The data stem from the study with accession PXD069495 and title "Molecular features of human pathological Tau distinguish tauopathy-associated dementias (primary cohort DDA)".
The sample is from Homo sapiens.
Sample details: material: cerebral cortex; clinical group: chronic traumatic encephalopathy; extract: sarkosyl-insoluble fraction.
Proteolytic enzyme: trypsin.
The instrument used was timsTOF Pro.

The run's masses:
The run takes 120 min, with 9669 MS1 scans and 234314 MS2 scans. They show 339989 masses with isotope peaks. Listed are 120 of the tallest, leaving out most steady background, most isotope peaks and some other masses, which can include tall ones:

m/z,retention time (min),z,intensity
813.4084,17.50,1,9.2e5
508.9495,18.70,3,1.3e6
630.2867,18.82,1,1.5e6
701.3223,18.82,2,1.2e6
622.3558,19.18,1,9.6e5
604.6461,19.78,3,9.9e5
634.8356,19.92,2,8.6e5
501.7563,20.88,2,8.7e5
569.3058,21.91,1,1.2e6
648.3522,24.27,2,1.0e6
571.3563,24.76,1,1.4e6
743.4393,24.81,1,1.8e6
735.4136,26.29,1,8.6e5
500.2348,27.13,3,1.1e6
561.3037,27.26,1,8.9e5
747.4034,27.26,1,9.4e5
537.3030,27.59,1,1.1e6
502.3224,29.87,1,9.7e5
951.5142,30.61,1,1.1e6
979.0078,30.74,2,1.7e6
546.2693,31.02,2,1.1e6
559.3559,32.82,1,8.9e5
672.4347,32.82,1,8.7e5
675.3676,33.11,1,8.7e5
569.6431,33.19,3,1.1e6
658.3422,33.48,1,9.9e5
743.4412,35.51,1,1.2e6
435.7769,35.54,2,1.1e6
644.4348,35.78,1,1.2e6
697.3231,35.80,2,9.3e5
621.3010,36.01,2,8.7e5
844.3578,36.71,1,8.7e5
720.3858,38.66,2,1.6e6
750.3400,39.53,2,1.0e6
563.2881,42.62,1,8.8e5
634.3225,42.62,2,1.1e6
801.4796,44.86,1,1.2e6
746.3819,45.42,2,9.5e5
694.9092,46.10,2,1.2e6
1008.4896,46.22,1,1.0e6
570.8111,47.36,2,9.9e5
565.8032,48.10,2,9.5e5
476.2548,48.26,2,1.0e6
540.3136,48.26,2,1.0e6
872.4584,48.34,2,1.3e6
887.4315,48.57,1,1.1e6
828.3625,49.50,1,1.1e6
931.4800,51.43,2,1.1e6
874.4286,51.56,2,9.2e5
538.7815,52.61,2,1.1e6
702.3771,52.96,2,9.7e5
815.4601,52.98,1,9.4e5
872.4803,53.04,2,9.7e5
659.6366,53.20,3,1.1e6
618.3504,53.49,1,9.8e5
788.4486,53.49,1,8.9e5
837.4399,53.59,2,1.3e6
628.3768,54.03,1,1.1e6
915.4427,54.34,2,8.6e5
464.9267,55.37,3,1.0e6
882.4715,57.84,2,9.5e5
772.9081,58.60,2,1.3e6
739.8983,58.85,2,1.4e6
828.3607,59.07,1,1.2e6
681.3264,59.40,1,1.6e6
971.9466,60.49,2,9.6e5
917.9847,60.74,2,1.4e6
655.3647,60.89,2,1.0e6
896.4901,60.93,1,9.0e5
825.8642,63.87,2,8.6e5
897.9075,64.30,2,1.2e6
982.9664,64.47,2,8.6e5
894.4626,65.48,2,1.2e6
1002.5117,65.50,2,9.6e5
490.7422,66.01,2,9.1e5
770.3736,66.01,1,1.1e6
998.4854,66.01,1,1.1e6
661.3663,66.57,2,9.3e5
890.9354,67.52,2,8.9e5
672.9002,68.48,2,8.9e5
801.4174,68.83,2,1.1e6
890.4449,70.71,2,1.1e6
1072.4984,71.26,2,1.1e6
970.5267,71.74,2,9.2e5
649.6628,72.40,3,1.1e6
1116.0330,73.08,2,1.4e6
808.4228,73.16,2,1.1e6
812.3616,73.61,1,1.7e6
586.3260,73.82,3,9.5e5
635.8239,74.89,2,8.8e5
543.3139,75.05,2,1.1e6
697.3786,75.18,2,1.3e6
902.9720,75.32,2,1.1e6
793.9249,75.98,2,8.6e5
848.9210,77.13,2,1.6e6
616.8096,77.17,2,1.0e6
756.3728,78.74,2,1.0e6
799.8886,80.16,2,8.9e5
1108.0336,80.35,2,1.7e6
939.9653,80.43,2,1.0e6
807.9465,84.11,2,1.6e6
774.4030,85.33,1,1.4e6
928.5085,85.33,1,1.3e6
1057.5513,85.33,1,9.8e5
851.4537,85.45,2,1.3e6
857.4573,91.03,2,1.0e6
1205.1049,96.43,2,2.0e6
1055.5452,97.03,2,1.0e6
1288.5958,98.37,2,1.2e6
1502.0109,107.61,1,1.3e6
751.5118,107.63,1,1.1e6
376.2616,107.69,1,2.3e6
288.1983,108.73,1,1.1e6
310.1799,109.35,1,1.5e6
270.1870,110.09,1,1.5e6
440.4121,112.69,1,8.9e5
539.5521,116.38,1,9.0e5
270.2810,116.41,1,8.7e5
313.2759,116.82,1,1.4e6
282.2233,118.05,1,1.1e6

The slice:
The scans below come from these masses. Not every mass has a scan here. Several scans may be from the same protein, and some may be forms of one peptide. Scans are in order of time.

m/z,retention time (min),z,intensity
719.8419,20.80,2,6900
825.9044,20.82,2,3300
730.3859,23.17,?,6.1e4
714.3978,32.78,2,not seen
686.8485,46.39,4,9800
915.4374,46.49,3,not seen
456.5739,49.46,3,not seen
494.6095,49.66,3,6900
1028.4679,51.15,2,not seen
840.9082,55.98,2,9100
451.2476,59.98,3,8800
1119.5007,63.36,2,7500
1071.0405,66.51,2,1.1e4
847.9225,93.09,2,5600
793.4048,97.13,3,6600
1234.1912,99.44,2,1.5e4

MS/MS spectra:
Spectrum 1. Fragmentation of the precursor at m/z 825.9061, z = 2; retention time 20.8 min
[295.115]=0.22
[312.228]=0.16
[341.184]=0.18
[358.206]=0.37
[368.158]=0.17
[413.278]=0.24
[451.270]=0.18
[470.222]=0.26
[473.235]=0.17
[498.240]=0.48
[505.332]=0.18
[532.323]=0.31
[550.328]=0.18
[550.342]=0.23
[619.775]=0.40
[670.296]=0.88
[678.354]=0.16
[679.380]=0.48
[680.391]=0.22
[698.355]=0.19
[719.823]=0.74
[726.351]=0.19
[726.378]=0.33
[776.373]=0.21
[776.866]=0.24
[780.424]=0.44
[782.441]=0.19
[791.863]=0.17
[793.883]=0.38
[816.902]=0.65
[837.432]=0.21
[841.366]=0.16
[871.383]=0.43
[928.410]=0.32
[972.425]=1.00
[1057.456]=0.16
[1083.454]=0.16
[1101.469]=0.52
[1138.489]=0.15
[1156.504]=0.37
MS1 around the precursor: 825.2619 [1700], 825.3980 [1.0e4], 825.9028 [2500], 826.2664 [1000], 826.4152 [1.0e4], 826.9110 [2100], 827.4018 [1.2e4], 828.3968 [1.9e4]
Match: VLVTHETGPDEDNPK
Estimated confidence: 0.99
Other possibilities: n/a
Peaks accounted for:
mz,ion
312.23,b3
341.18,y3-17
358.21,y3
368.16,internal THE
413.28,b4
451.27,internal LVTH
473.24,y4
532.32,b5-18
550.33,b5
619.78,y11^2
670.30,y12^2
679.38,b6
719.82,y13^2
776.37,y14^2
780.42,b7
816.90,prec-18^2
837.43,b8
871.38,y8
972.43,y9
1083.45,y10-18
1101.47,y10

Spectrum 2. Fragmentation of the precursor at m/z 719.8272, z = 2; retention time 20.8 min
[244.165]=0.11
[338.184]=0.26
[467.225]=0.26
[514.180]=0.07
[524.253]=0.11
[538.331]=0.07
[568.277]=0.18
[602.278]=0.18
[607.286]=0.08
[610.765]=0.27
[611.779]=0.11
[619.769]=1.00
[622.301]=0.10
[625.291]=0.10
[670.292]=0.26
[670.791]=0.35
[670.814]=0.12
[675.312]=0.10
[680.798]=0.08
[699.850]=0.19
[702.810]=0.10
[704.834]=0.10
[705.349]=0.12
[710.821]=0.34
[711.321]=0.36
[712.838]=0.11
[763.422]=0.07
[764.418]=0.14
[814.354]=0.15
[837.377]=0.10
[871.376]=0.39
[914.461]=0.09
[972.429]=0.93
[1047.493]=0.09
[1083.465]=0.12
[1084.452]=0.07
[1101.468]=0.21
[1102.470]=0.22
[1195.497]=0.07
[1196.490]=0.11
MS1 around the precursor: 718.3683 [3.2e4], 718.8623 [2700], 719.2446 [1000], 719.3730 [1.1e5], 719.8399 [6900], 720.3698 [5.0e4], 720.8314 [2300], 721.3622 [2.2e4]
Against scan 1, this peptide measures about 212.16 Da lighter. The two peak together, so the shorter may have broken off the longer in the ion source. Shared peaks include scan 1's y8, y9, y10, y11^2 and y12^2. Shifted by that mass: scan 1's b6 to 467.23 (b4 here), b7 to 568.28 (b5 here).
Match: VTHETGPDEDNPK
Estimated confidence: 0.99
Other possibilities: n/a
Peaks accounted for:
mz,ion
244.17,y2
338.18,b3
467.23,b4
568.28,b5
602.28,y5
607.29,b6-18
610.77,y11-18^2
619.77,y11^2
625.29,b6
670.29,y12^2
670.79,y12^2 iso1
710.82,prec-18^2
711.32,prec-17^2
814.35,y7
837.38,b8
871.38,y8
972.43,y9
1083.47,y10-18
1084.45,y10-17
1101.47,y10
1102.47,y10 iso1
1195.50,b11

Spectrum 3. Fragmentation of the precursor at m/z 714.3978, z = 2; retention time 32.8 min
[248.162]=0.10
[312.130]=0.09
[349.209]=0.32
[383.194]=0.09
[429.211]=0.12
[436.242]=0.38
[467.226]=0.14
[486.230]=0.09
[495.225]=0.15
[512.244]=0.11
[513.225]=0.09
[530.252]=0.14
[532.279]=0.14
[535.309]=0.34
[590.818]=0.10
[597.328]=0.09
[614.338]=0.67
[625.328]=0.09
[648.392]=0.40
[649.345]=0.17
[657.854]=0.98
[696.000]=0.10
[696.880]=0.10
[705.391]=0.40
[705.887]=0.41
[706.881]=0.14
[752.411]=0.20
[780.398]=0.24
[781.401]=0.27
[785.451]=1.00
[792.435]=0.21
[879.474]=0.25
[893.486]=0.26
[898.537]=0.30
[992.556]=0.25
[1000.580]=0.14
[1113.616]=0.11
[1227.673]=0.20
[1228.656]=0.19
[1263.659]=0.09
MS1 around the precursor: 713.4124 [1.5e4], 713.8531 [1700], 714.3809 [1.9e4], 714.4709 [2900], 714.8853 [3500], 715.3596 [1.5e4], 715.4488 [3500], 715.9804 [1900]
Match: LSGGNTLHLVSTTK
Estimated confidence: 0.99
Other possibilities: n/a
Peaks accounted for:
mz,ion
248.16,y2
349.21,y3
429.21,b5
436.24,y4
512.24,b6-18
513.23,b6-17
530.25,b6
535.31,y5
590.82,b12^2
614.34,y12^2
625.33,b7-18
648.39,y6
649.35,y13-17^2
657.85,y13^2
705.39,prec-18^2
705.89,prec-17^2
780.40,b8
785.45,y7
893.49,b9
898.54,y8
992.56,b10
1113.62,y10
1227.67,y12
1263.66,b13-18

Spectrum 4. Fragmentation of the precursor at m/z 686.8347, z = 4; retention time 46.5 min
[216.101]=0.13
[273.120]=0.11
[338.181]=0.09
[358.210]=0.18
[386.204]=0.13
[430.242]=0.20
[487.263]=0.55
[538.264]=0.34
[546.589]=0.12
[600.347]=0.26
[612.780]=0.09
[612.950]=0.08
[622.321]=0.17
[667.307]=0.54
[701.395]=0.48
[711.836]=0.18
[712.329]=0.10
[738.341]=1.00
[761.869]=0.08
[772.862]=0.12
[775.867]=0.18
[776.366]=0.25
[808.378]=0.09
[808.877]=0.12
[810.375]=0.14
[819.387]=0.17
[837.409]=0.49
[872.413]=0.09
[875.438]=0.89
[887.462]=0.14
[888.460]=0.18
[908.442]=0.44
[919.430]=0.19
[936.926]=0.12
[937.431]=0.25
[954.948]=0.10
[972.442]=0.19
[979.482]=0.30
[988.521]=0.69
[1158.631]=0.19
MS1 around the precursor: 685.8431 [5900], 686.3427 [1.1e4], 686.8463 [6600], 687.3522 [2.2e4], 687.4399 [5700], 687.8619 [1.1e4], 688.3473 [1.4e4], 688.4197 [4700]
Match: TVHQNSVFHC(pam)PTQSQAAVAESFER
Estimated confidence: 0.90
Other possibilities: n/a
Peaks accounted for:
mz,ion
338.18,b3
538.26,y4
546.59,b14^3
612.78,b10^2
612.95,b16^3
667.31,b6
711.84,b12^2
738.34,y6
775.87,b13^2
776.37,b13^2 iso1
810.38,b14-18^2
819.39,b14^2
837.41,y7
908.44,y8
979.48,y9
Further peaks fit a co-eluting peptide: NTGIIC(pam)TIGPASR (2+), giving b3 273.12, b4 386.20, y4 430.24, y5 487.26, y6 600.35, y7 701.40, y8 875.44, b8 887.46, y9 988.52, y11 1158.63

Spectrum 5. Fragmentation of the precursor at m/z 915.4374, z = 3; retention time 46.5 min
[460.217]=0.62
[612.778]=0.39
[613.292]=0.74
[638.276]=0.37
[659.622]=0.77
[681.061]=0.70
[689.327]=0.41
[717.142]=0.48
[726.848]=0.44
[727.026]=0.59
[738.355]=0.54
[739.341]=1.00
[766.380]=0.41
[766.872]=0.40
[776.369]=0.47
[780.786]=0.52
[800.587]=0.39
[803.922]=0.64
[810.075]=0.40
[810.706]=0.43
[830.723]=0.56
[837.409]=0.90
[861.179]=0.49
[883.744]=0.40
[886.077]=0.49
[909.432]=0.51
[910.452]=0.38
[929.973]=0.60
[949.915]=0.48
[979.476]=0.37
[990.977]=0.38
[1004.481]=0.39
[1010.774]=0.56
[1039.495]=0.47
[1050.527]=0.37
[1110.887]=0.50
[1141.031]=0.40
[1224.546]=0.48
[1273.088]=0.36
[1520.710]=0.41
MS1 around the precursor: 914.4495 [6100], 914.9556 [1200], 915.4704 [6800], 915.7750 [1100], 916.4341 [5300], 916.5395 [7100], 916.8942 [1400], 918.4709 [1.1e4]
The same neutral mass as scan 4, at another charge and at about the same time. Recurring here: that scan's b10^2, y6, y7 and y9.
Match: TVHQNSVFHC(pam)PTQSQAAVAESFER
Estimated confidence: 0.90
Other possibilities: n/a
Peaks accounted for:
mz,ion
612.78,b10^2
613.29,internal PTQSQA
738.36,y6
766.38,b7
837.41,y7
909.43,prec-18^3
979.48,y9
1039.50,b19^2
1050.53,b9
1224.55,b10
1520.71,y14

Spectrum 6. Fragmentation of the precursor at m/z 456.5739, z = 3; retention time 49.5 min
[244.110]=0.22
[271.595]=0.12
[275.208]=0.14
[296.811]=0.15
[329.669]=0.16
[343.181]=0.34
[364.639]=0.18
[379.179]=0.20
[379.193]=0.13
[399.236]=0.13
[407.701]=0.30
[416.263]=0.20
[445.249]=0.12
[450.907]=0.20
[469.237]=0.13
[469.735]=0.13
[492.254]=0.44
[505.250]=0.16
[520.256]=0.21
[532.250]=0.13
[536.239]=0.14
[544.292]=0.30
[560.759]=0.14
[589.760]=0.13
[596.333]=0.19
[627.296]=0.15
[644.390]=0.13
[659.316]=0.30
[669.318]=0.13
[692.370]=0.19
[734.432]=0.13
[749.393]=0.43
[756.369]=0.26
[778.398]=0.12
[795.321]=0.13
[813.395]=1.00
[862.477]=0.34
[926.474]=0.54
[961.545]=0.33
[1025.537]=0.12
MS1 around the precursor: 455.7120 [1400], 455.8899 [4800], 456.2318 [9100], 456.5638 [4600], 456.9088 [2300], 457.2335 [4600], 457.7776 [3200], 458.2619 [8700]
Match: VGWVLGPDHIM(ox)K
Estimated confidence: 0.99
Other possibilities: n/a
Peaks accounted for:
mz,ion
343.18,b3
399.24,internal WVL
450.91,prec-17^3
544.29,y4
659.32,y5
692.37,y6-64
749.39,y7-64
756.37,y6
813.40,y7
862.48,y8-64
926.47,y8
961.55,y9-64
1025.54,y9

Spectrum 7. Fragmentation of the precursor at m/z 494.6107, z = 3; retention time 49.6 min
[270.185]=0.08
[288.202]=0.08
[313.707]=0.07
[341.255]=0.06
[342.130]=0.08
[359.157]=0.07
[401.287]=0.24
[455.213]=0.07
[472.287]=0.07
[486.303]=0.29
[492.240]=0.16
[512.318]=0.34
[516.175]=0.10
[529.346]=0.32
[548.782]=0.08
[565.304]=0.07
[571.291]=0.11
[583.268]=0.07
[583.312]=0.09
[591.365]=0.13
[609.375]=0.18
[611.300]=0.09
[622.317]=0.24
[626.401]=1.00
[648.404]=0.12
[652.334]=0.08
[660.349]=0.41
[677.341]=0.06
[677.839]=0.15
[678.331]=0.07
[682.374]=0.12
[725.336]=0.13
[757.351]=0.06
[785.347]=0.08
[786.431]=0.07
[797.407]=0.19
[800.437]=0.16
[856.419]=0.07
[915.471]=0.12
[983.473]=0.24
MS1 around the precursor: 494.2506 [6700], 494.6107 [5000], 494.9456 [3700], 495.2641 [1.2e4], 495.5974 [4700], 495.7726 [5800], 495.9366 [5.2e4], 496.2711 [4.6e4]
Match: VKLPEDC(pam)PQLLR
Estimated confidence: 0.99
Other possibilities: n/a
Peaks accounted for:
mz,ion
288.20,y2
313.71,y5^2
341.26,b3
342.13,internal PED
401.29,y3
455.21,internal LPED
512.32,y4-17
516.18,internal PEDC(pam)
529.35,y4
571.29,y9^2
609.38,y5-17
626.40,y5
682.37,b6
800.44,y6
856.42,b7
915.47,y7
Further peaks fit a co-eluting peptide: LQFIADHC(pam)PTLR (3+), giving y4 486.30, y5 660.35, y6 797.41, y8 983.47

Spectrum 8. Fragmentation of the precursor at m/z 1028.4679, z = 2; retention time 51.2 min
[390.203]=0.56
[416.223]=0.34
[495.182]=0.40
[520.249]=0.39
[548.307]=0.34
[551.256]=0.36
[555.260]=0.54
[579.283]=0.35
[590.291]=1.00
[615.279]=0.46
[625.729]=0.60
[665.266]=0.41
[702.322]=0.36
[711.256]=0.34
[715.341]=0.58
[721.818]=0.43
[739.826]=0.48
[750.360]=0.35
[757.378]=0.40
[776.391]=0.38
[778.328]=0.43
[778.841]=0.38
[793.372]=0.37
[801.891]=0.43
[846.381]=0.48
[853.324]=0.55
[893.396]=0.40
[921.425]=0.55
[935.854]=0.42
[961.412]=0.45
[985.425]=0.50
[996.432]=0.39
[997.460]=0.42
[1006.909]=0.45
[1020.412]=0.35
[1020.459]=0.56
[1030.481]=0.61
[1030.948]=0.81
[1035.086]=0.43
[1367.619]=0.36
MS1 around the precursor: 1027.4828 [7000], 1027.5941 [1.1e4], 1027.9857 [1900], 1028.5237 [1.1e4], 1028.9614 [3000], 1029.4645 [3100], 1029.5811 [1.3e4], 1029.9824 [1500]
Match: MPAISDQDM(ox)NAYLAEQSR
Estimated confidence: 0.60
Other possibilities: none of these, probability 0.40
Peaks accounted for:
mz,ion
390.20,y3
590.29,y5
615.28,b6
778.84,y13^2

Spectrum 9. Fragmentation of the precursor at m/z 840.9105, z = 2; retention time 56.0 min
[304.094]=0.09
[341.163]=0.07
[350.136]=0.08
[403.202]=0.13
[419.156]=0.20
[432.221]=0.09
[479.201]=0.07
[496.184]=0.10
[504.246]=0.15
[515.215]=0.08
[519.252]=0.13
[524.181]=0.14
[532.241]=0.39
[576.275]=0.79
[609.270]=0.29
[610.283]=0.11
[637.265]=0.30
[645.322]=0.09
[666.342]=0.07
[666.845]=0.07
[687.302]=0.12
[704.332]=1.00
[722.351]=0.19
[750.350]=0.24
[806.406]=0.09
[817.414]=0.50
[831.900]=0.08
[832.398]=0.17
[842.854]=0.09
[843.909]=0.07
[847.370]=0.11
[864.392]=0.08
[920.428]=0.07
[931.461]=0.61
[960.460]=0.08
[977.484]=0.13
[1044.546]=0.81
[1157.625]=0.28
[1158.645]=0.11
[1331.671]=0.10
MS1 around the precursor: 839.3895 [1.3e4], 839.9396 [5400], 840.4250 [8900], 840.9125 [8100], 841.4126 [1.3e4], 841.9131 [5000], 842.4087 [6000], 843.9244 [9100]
Match: GYEC(pam)ILNIQGSEQR
Estimated confidence: 0.99
Other possibilities: n/a
Peaks accounted for:
mz,ion
304.09,internal EC(pam)
350.14,b3
432.22,y3
496.18,a4
519.25,y4
524.18,b4
576.28,y5
609.27,a5
637.27,b5
666.34,y11^2
666.85,y11^2 iso1
687.30,y6-17
704.33,y6
722.35,y12-17^2
750.35,b6
817.41,y7
831.90,prec-18^2
832.40,prec-17^2
847.37,b7-17
864.39,b7
931.46,y8
960.46,b8-17
977.48,b8
1044.55,y9
1157.63,y10
1331.67,y11

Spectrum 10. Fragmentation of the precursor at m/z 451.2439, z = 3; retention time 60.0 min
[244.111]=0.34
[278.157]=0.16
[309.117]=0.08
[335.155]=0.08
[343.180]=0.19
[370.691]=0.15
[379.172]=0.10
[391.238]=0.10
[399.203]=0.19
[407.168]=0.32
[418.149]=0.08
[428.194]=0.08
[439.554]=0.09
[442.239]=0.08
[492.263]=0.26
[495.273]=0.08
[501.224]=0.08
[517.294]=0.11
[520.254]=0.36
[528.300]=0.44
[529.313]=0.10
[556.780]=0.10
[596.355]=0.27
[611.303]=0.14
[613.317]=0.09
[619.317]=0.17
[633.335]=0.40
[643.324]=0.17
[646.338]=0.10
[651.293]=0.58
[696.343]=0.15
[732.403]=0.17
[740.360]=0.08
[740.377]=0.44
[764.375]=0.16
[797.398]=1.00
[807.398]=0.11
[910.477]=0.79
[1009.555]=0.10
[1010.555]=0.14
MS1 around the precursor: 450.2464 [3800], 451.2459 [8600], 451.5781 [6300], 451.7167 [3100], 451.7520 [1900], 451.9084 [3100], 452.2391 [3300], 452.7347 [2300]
Relative to scan 6, the neutral mass is about 15.99 Da lighter. Shared peaks include scan 6's b3. Moved by the same mass: that scan's y4 to 528.30, y5 to 643.32, y6 to 740.38, y7 to 797.40, y8 to 910.48.
Match: VGWVLGPDHIMK
Estimated confidence: 0.99
Other possibilities: n/a
Peaks accounted for:
mz,ion
244.11,internal GW
278.16,y2
343.18,b3
370.69,y6^2
391.24,y3
399.20,y7^2
407.17,internal GPDH
442.24,b4
528.30,y4
643.32,y5
740.38,y6
797.40,y7
910.48,y8
1009.56,y9

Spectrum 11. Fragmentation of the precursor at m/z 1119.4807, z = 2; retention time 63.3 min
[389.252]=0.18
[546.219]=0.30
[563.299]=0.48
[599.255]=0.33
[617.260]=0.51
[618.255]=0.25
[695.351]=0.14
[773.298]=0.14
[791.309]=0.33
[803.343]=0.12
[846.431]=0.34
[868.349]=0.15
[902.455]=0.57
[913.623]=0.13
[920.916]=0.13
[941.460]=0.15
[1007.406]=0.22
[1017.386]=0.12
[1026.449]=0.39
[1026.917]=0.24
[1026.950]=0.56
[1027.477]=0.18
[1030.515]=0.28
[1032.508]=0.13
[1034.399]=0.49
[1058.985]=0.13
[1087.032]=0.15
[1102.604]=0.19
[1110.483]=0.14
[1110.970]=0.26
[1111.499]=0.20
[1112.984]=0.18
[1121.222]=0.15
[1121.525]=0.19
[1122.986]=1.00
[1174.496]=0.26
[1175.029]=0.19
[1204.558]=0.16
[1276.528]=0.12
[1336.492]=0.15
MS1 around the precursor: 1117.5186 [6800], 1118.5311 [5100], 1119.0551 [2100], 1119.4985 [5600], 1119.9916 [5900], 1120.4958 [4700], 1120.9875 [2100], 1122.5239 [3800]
Match: ADPDFAC(pam)GWC(pam)QGPGQC(pam)TLR
Estimated confidence: 0.99
Other possibilities: n/a
Peaks accounted for:
mz,ion
389.25,y3
546.22,b5
563.30,y4
599.26,b6-18
617.26,b6
773.30,b7-18
791.31,b7
902.46,y8
1026.45,y17^2
1026.95,y17^2 iso1
1030.52,y9
1034.40,b9
1110.48,prec-18^2
1110.97,prec-17^2
1204.56,y10

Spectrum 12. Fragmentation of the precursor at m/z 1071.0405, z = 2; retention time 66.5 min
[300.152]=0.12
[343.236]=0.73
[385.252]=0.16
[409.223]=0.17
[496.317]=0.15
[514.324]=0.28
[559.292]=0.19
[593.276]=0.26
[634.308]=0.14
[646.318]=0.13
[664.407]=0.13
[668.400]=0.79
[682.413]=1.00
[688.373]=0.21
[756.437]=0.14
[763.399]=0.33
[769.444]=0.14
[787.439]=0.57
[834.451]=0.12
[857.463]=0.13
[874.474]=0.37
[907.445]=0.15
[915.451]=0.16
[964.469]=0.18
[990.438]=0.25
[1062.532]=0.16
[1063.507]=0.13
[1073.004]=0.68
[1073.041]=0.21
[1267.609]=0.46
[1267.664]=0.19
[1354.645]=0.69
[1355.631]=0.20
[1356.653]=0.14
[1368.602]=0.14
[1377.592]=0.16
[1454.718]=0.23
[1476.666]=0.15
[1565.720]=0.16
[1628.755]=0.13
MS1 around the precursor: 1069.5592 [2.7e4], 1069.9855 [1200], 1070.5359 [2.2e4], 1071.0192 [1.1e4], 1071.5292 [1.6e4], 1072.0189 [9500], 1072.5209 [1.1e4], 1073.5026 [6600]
Match: TLVLSC(pam)VSPDN(deam)ANSPEVPVK
Estimated confidence: 0.45
Other possibilities: TLVLSC(pam)VSPDNAN(deam)SPEVPVK, probability 0.40; none of these, probability 0.15
The doubt is over which residue is modified.
Peaks accounted for (first sequence):
mz,ion
343.24,y3
496.32,b5-18
514.32,b5
634.31,y12^2
668.40,y6
688.37,b6
787.44,b7
874.47,b8
1062.53,prec-17^2
1267.61,y12
1354.65,y13

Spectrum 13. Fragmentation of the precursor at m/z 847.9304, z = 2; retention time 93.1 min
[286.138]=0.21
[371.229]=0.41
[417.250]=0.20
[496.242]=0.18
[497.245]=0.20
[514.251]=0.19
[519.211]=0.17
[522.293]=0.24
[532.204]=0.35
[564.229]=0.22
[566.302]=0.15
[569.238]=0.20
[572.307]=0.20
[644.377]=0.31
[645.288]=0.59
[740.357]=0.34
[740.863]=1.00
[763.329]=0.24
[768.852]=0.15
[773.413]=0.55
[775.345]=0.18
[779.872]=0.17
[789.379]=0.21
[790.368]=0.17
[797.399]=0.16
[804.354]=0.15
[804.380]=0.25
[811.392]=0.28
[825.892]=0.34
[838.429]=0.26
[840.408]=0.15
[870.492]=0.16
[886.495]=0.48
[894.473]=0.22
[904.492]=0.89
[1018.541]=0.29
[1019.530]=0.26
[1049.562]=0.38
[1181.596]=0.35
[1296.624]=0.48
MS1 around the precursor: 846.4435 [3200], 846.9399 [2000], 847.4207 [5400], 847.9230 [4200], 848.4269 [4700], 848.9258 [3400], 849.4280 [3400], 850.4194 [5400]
Match: LDGIDYNPWVEFVK
Estimated confidence: 0.90
Other possibilities: n/a
Peaks accounted for:
mz,ion
286.14,b3
496.24,b5-18
514.25,b5
522.29,y4
904.49,y7
1018.54,y8
1181.60,y9
1296.62,y10

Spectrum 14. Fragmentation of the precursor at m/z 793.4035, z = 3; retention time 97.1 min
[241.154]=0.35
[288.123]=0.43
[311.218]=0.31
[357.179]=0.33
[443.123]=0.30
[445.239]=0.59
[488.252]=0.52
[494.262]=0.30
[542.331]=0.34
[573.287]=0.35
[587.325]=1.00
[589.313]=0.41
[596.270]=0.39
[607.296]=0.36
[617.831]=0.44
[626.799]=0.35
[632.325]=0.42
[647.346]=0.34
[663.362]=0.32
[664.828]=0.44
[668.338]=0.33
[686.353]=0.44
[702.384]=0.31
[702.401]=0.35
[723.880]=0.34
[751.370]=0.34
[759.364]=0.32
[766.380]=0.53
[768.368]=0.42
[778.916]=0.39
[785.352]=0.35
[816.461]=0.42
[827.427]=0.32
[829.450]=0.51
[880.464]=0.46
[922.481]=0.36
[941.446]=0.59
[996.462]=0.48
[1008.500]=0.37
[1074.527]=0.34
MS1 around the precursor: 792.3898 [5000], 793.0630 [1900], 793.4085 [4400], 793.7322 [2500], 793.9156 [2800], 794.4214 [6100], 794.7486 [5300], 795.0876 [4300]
Match: C(pam)SLLVLENELNAELGLSGASM(ox)K
Estimated confidence: 0.90
Other possibilities: n/a
Peaks accounted for:
mz,ion
357.18,internal LEN
445.24,y5-64
488.25,b4
587.33,b5
596.27,y6
766.38,y8
829.45,b7
1008.50,y10

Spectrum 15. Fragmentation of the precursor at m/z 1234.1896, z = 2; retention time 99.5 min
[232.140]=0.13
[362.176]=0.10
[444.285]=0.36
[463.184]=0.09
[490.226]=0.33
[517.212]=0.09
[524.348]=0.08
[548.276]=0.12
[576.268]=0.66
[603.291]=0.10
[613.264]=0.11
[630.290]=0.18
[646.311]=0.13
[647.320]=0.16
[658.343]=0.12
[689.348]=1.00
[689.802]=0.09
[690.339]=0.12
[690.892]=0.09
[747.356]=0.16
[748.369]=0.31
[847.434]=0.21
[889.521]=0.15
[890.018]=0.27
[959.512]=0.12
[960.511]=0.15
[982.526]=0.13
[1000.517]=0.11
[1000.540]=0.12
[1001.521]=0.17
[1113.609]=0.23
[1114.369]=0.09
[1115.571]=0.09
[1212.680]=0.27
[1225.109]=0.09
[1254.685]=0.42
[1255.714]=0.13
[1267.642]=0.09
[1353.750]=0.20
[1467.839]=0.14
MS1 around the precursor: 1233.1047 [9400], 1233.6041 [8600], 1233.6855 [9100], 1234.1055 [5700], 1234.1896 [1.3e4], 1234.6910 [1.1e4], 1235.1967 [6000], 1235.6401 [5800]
Match: IADFELPTIIVPEQTIEIPSIK as its M+1 isotope
Estimated confidence: 0.80
Other possibilities: none of these, probability 0.20
Peaks accounted for:
mz,ion
444.29,y4
463.18,internal ADFE
576.27,b5
689.35,b6
889.52,y16^2
890.02,y16^2 iso1
982.53,b9-18
1000.54,b9
1113.61,b10
1212.68,b11
1254.69,y11
1353.75,y12

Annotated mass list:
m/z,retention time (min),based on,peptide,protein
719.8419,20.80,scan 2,VTHETGPDEDNPK,PLXNA4
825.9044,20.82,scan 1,VLVTHETGPDEDNPK,PLXNA4
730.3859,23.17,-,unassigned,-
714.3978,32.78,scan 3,LSGGNTLHLVSTTK,APOB
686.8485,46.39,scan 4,TVHQNSVFHC(pam)PTQSQAAVAESFER,KYAT1
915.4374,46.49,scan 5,TVHQNSVFHC(pam)PTQSQAAVAESFER,KYAT1
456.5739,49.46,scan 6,VGWVLGPDHIM(ox)K,KYAT1
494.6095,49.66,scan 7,VKLPEDC(pam)PQLLR,PLXNA4
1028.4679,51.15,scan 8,MPAISDQDM(ox)NAYLAEQSR (uncertain),"PLXNA4, if the peptide is right"
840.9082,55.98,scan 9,GYEC(pam)ILNIQGSEQR,PLXNA4
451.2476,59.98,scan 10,VGWVLGPDHIMK,KYAT1
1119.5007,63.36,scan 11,ADPDFAC(pam)GWC(pam)QGPGQC(pam)TLR,PLXNA4
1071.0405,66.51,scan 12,TLVLSC(pam)VSPDN(deam)ANSPEVPVK (site uncertain),PLXNA4
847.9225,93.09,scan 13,LDGIDYNPWVEFVK,KYAT1
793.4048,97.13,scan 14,C(pam)SLLVLENELNAELGLSGASM(ox)K,APOB
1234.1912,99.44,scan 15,IADFELPTIIVPEQTIEIPSIK as its M+1 isotope (uncertain),"APOB, if the peptide is right"

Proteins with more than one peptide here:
- Scans 1, 2, 7, 9, 11 and 12: 6 peptides of Plexin-A4 (PLXNA4, Q9HCM2). These scans cover residues 80-94, 695-706, 736-749, 817-835 and 1499-1518 of its 1894 residues. Scan 8 may belong here too.
- Scans 3 and 14: 2 peptides of Apolipoprotein B-100 (APOB, P04114). These scans cover residues 936-949 and 1662-1683 of its 4563 residues. Scan 15 may belong here too.
- Scans 4, 5, 6, 10 and 13: 3 peptides of Kynurenine--oxoglutarate transaminase 1 (KYAT1, Q16773). These scans cover residues 10-23, 256-267 and 271-294 of its 422 residues.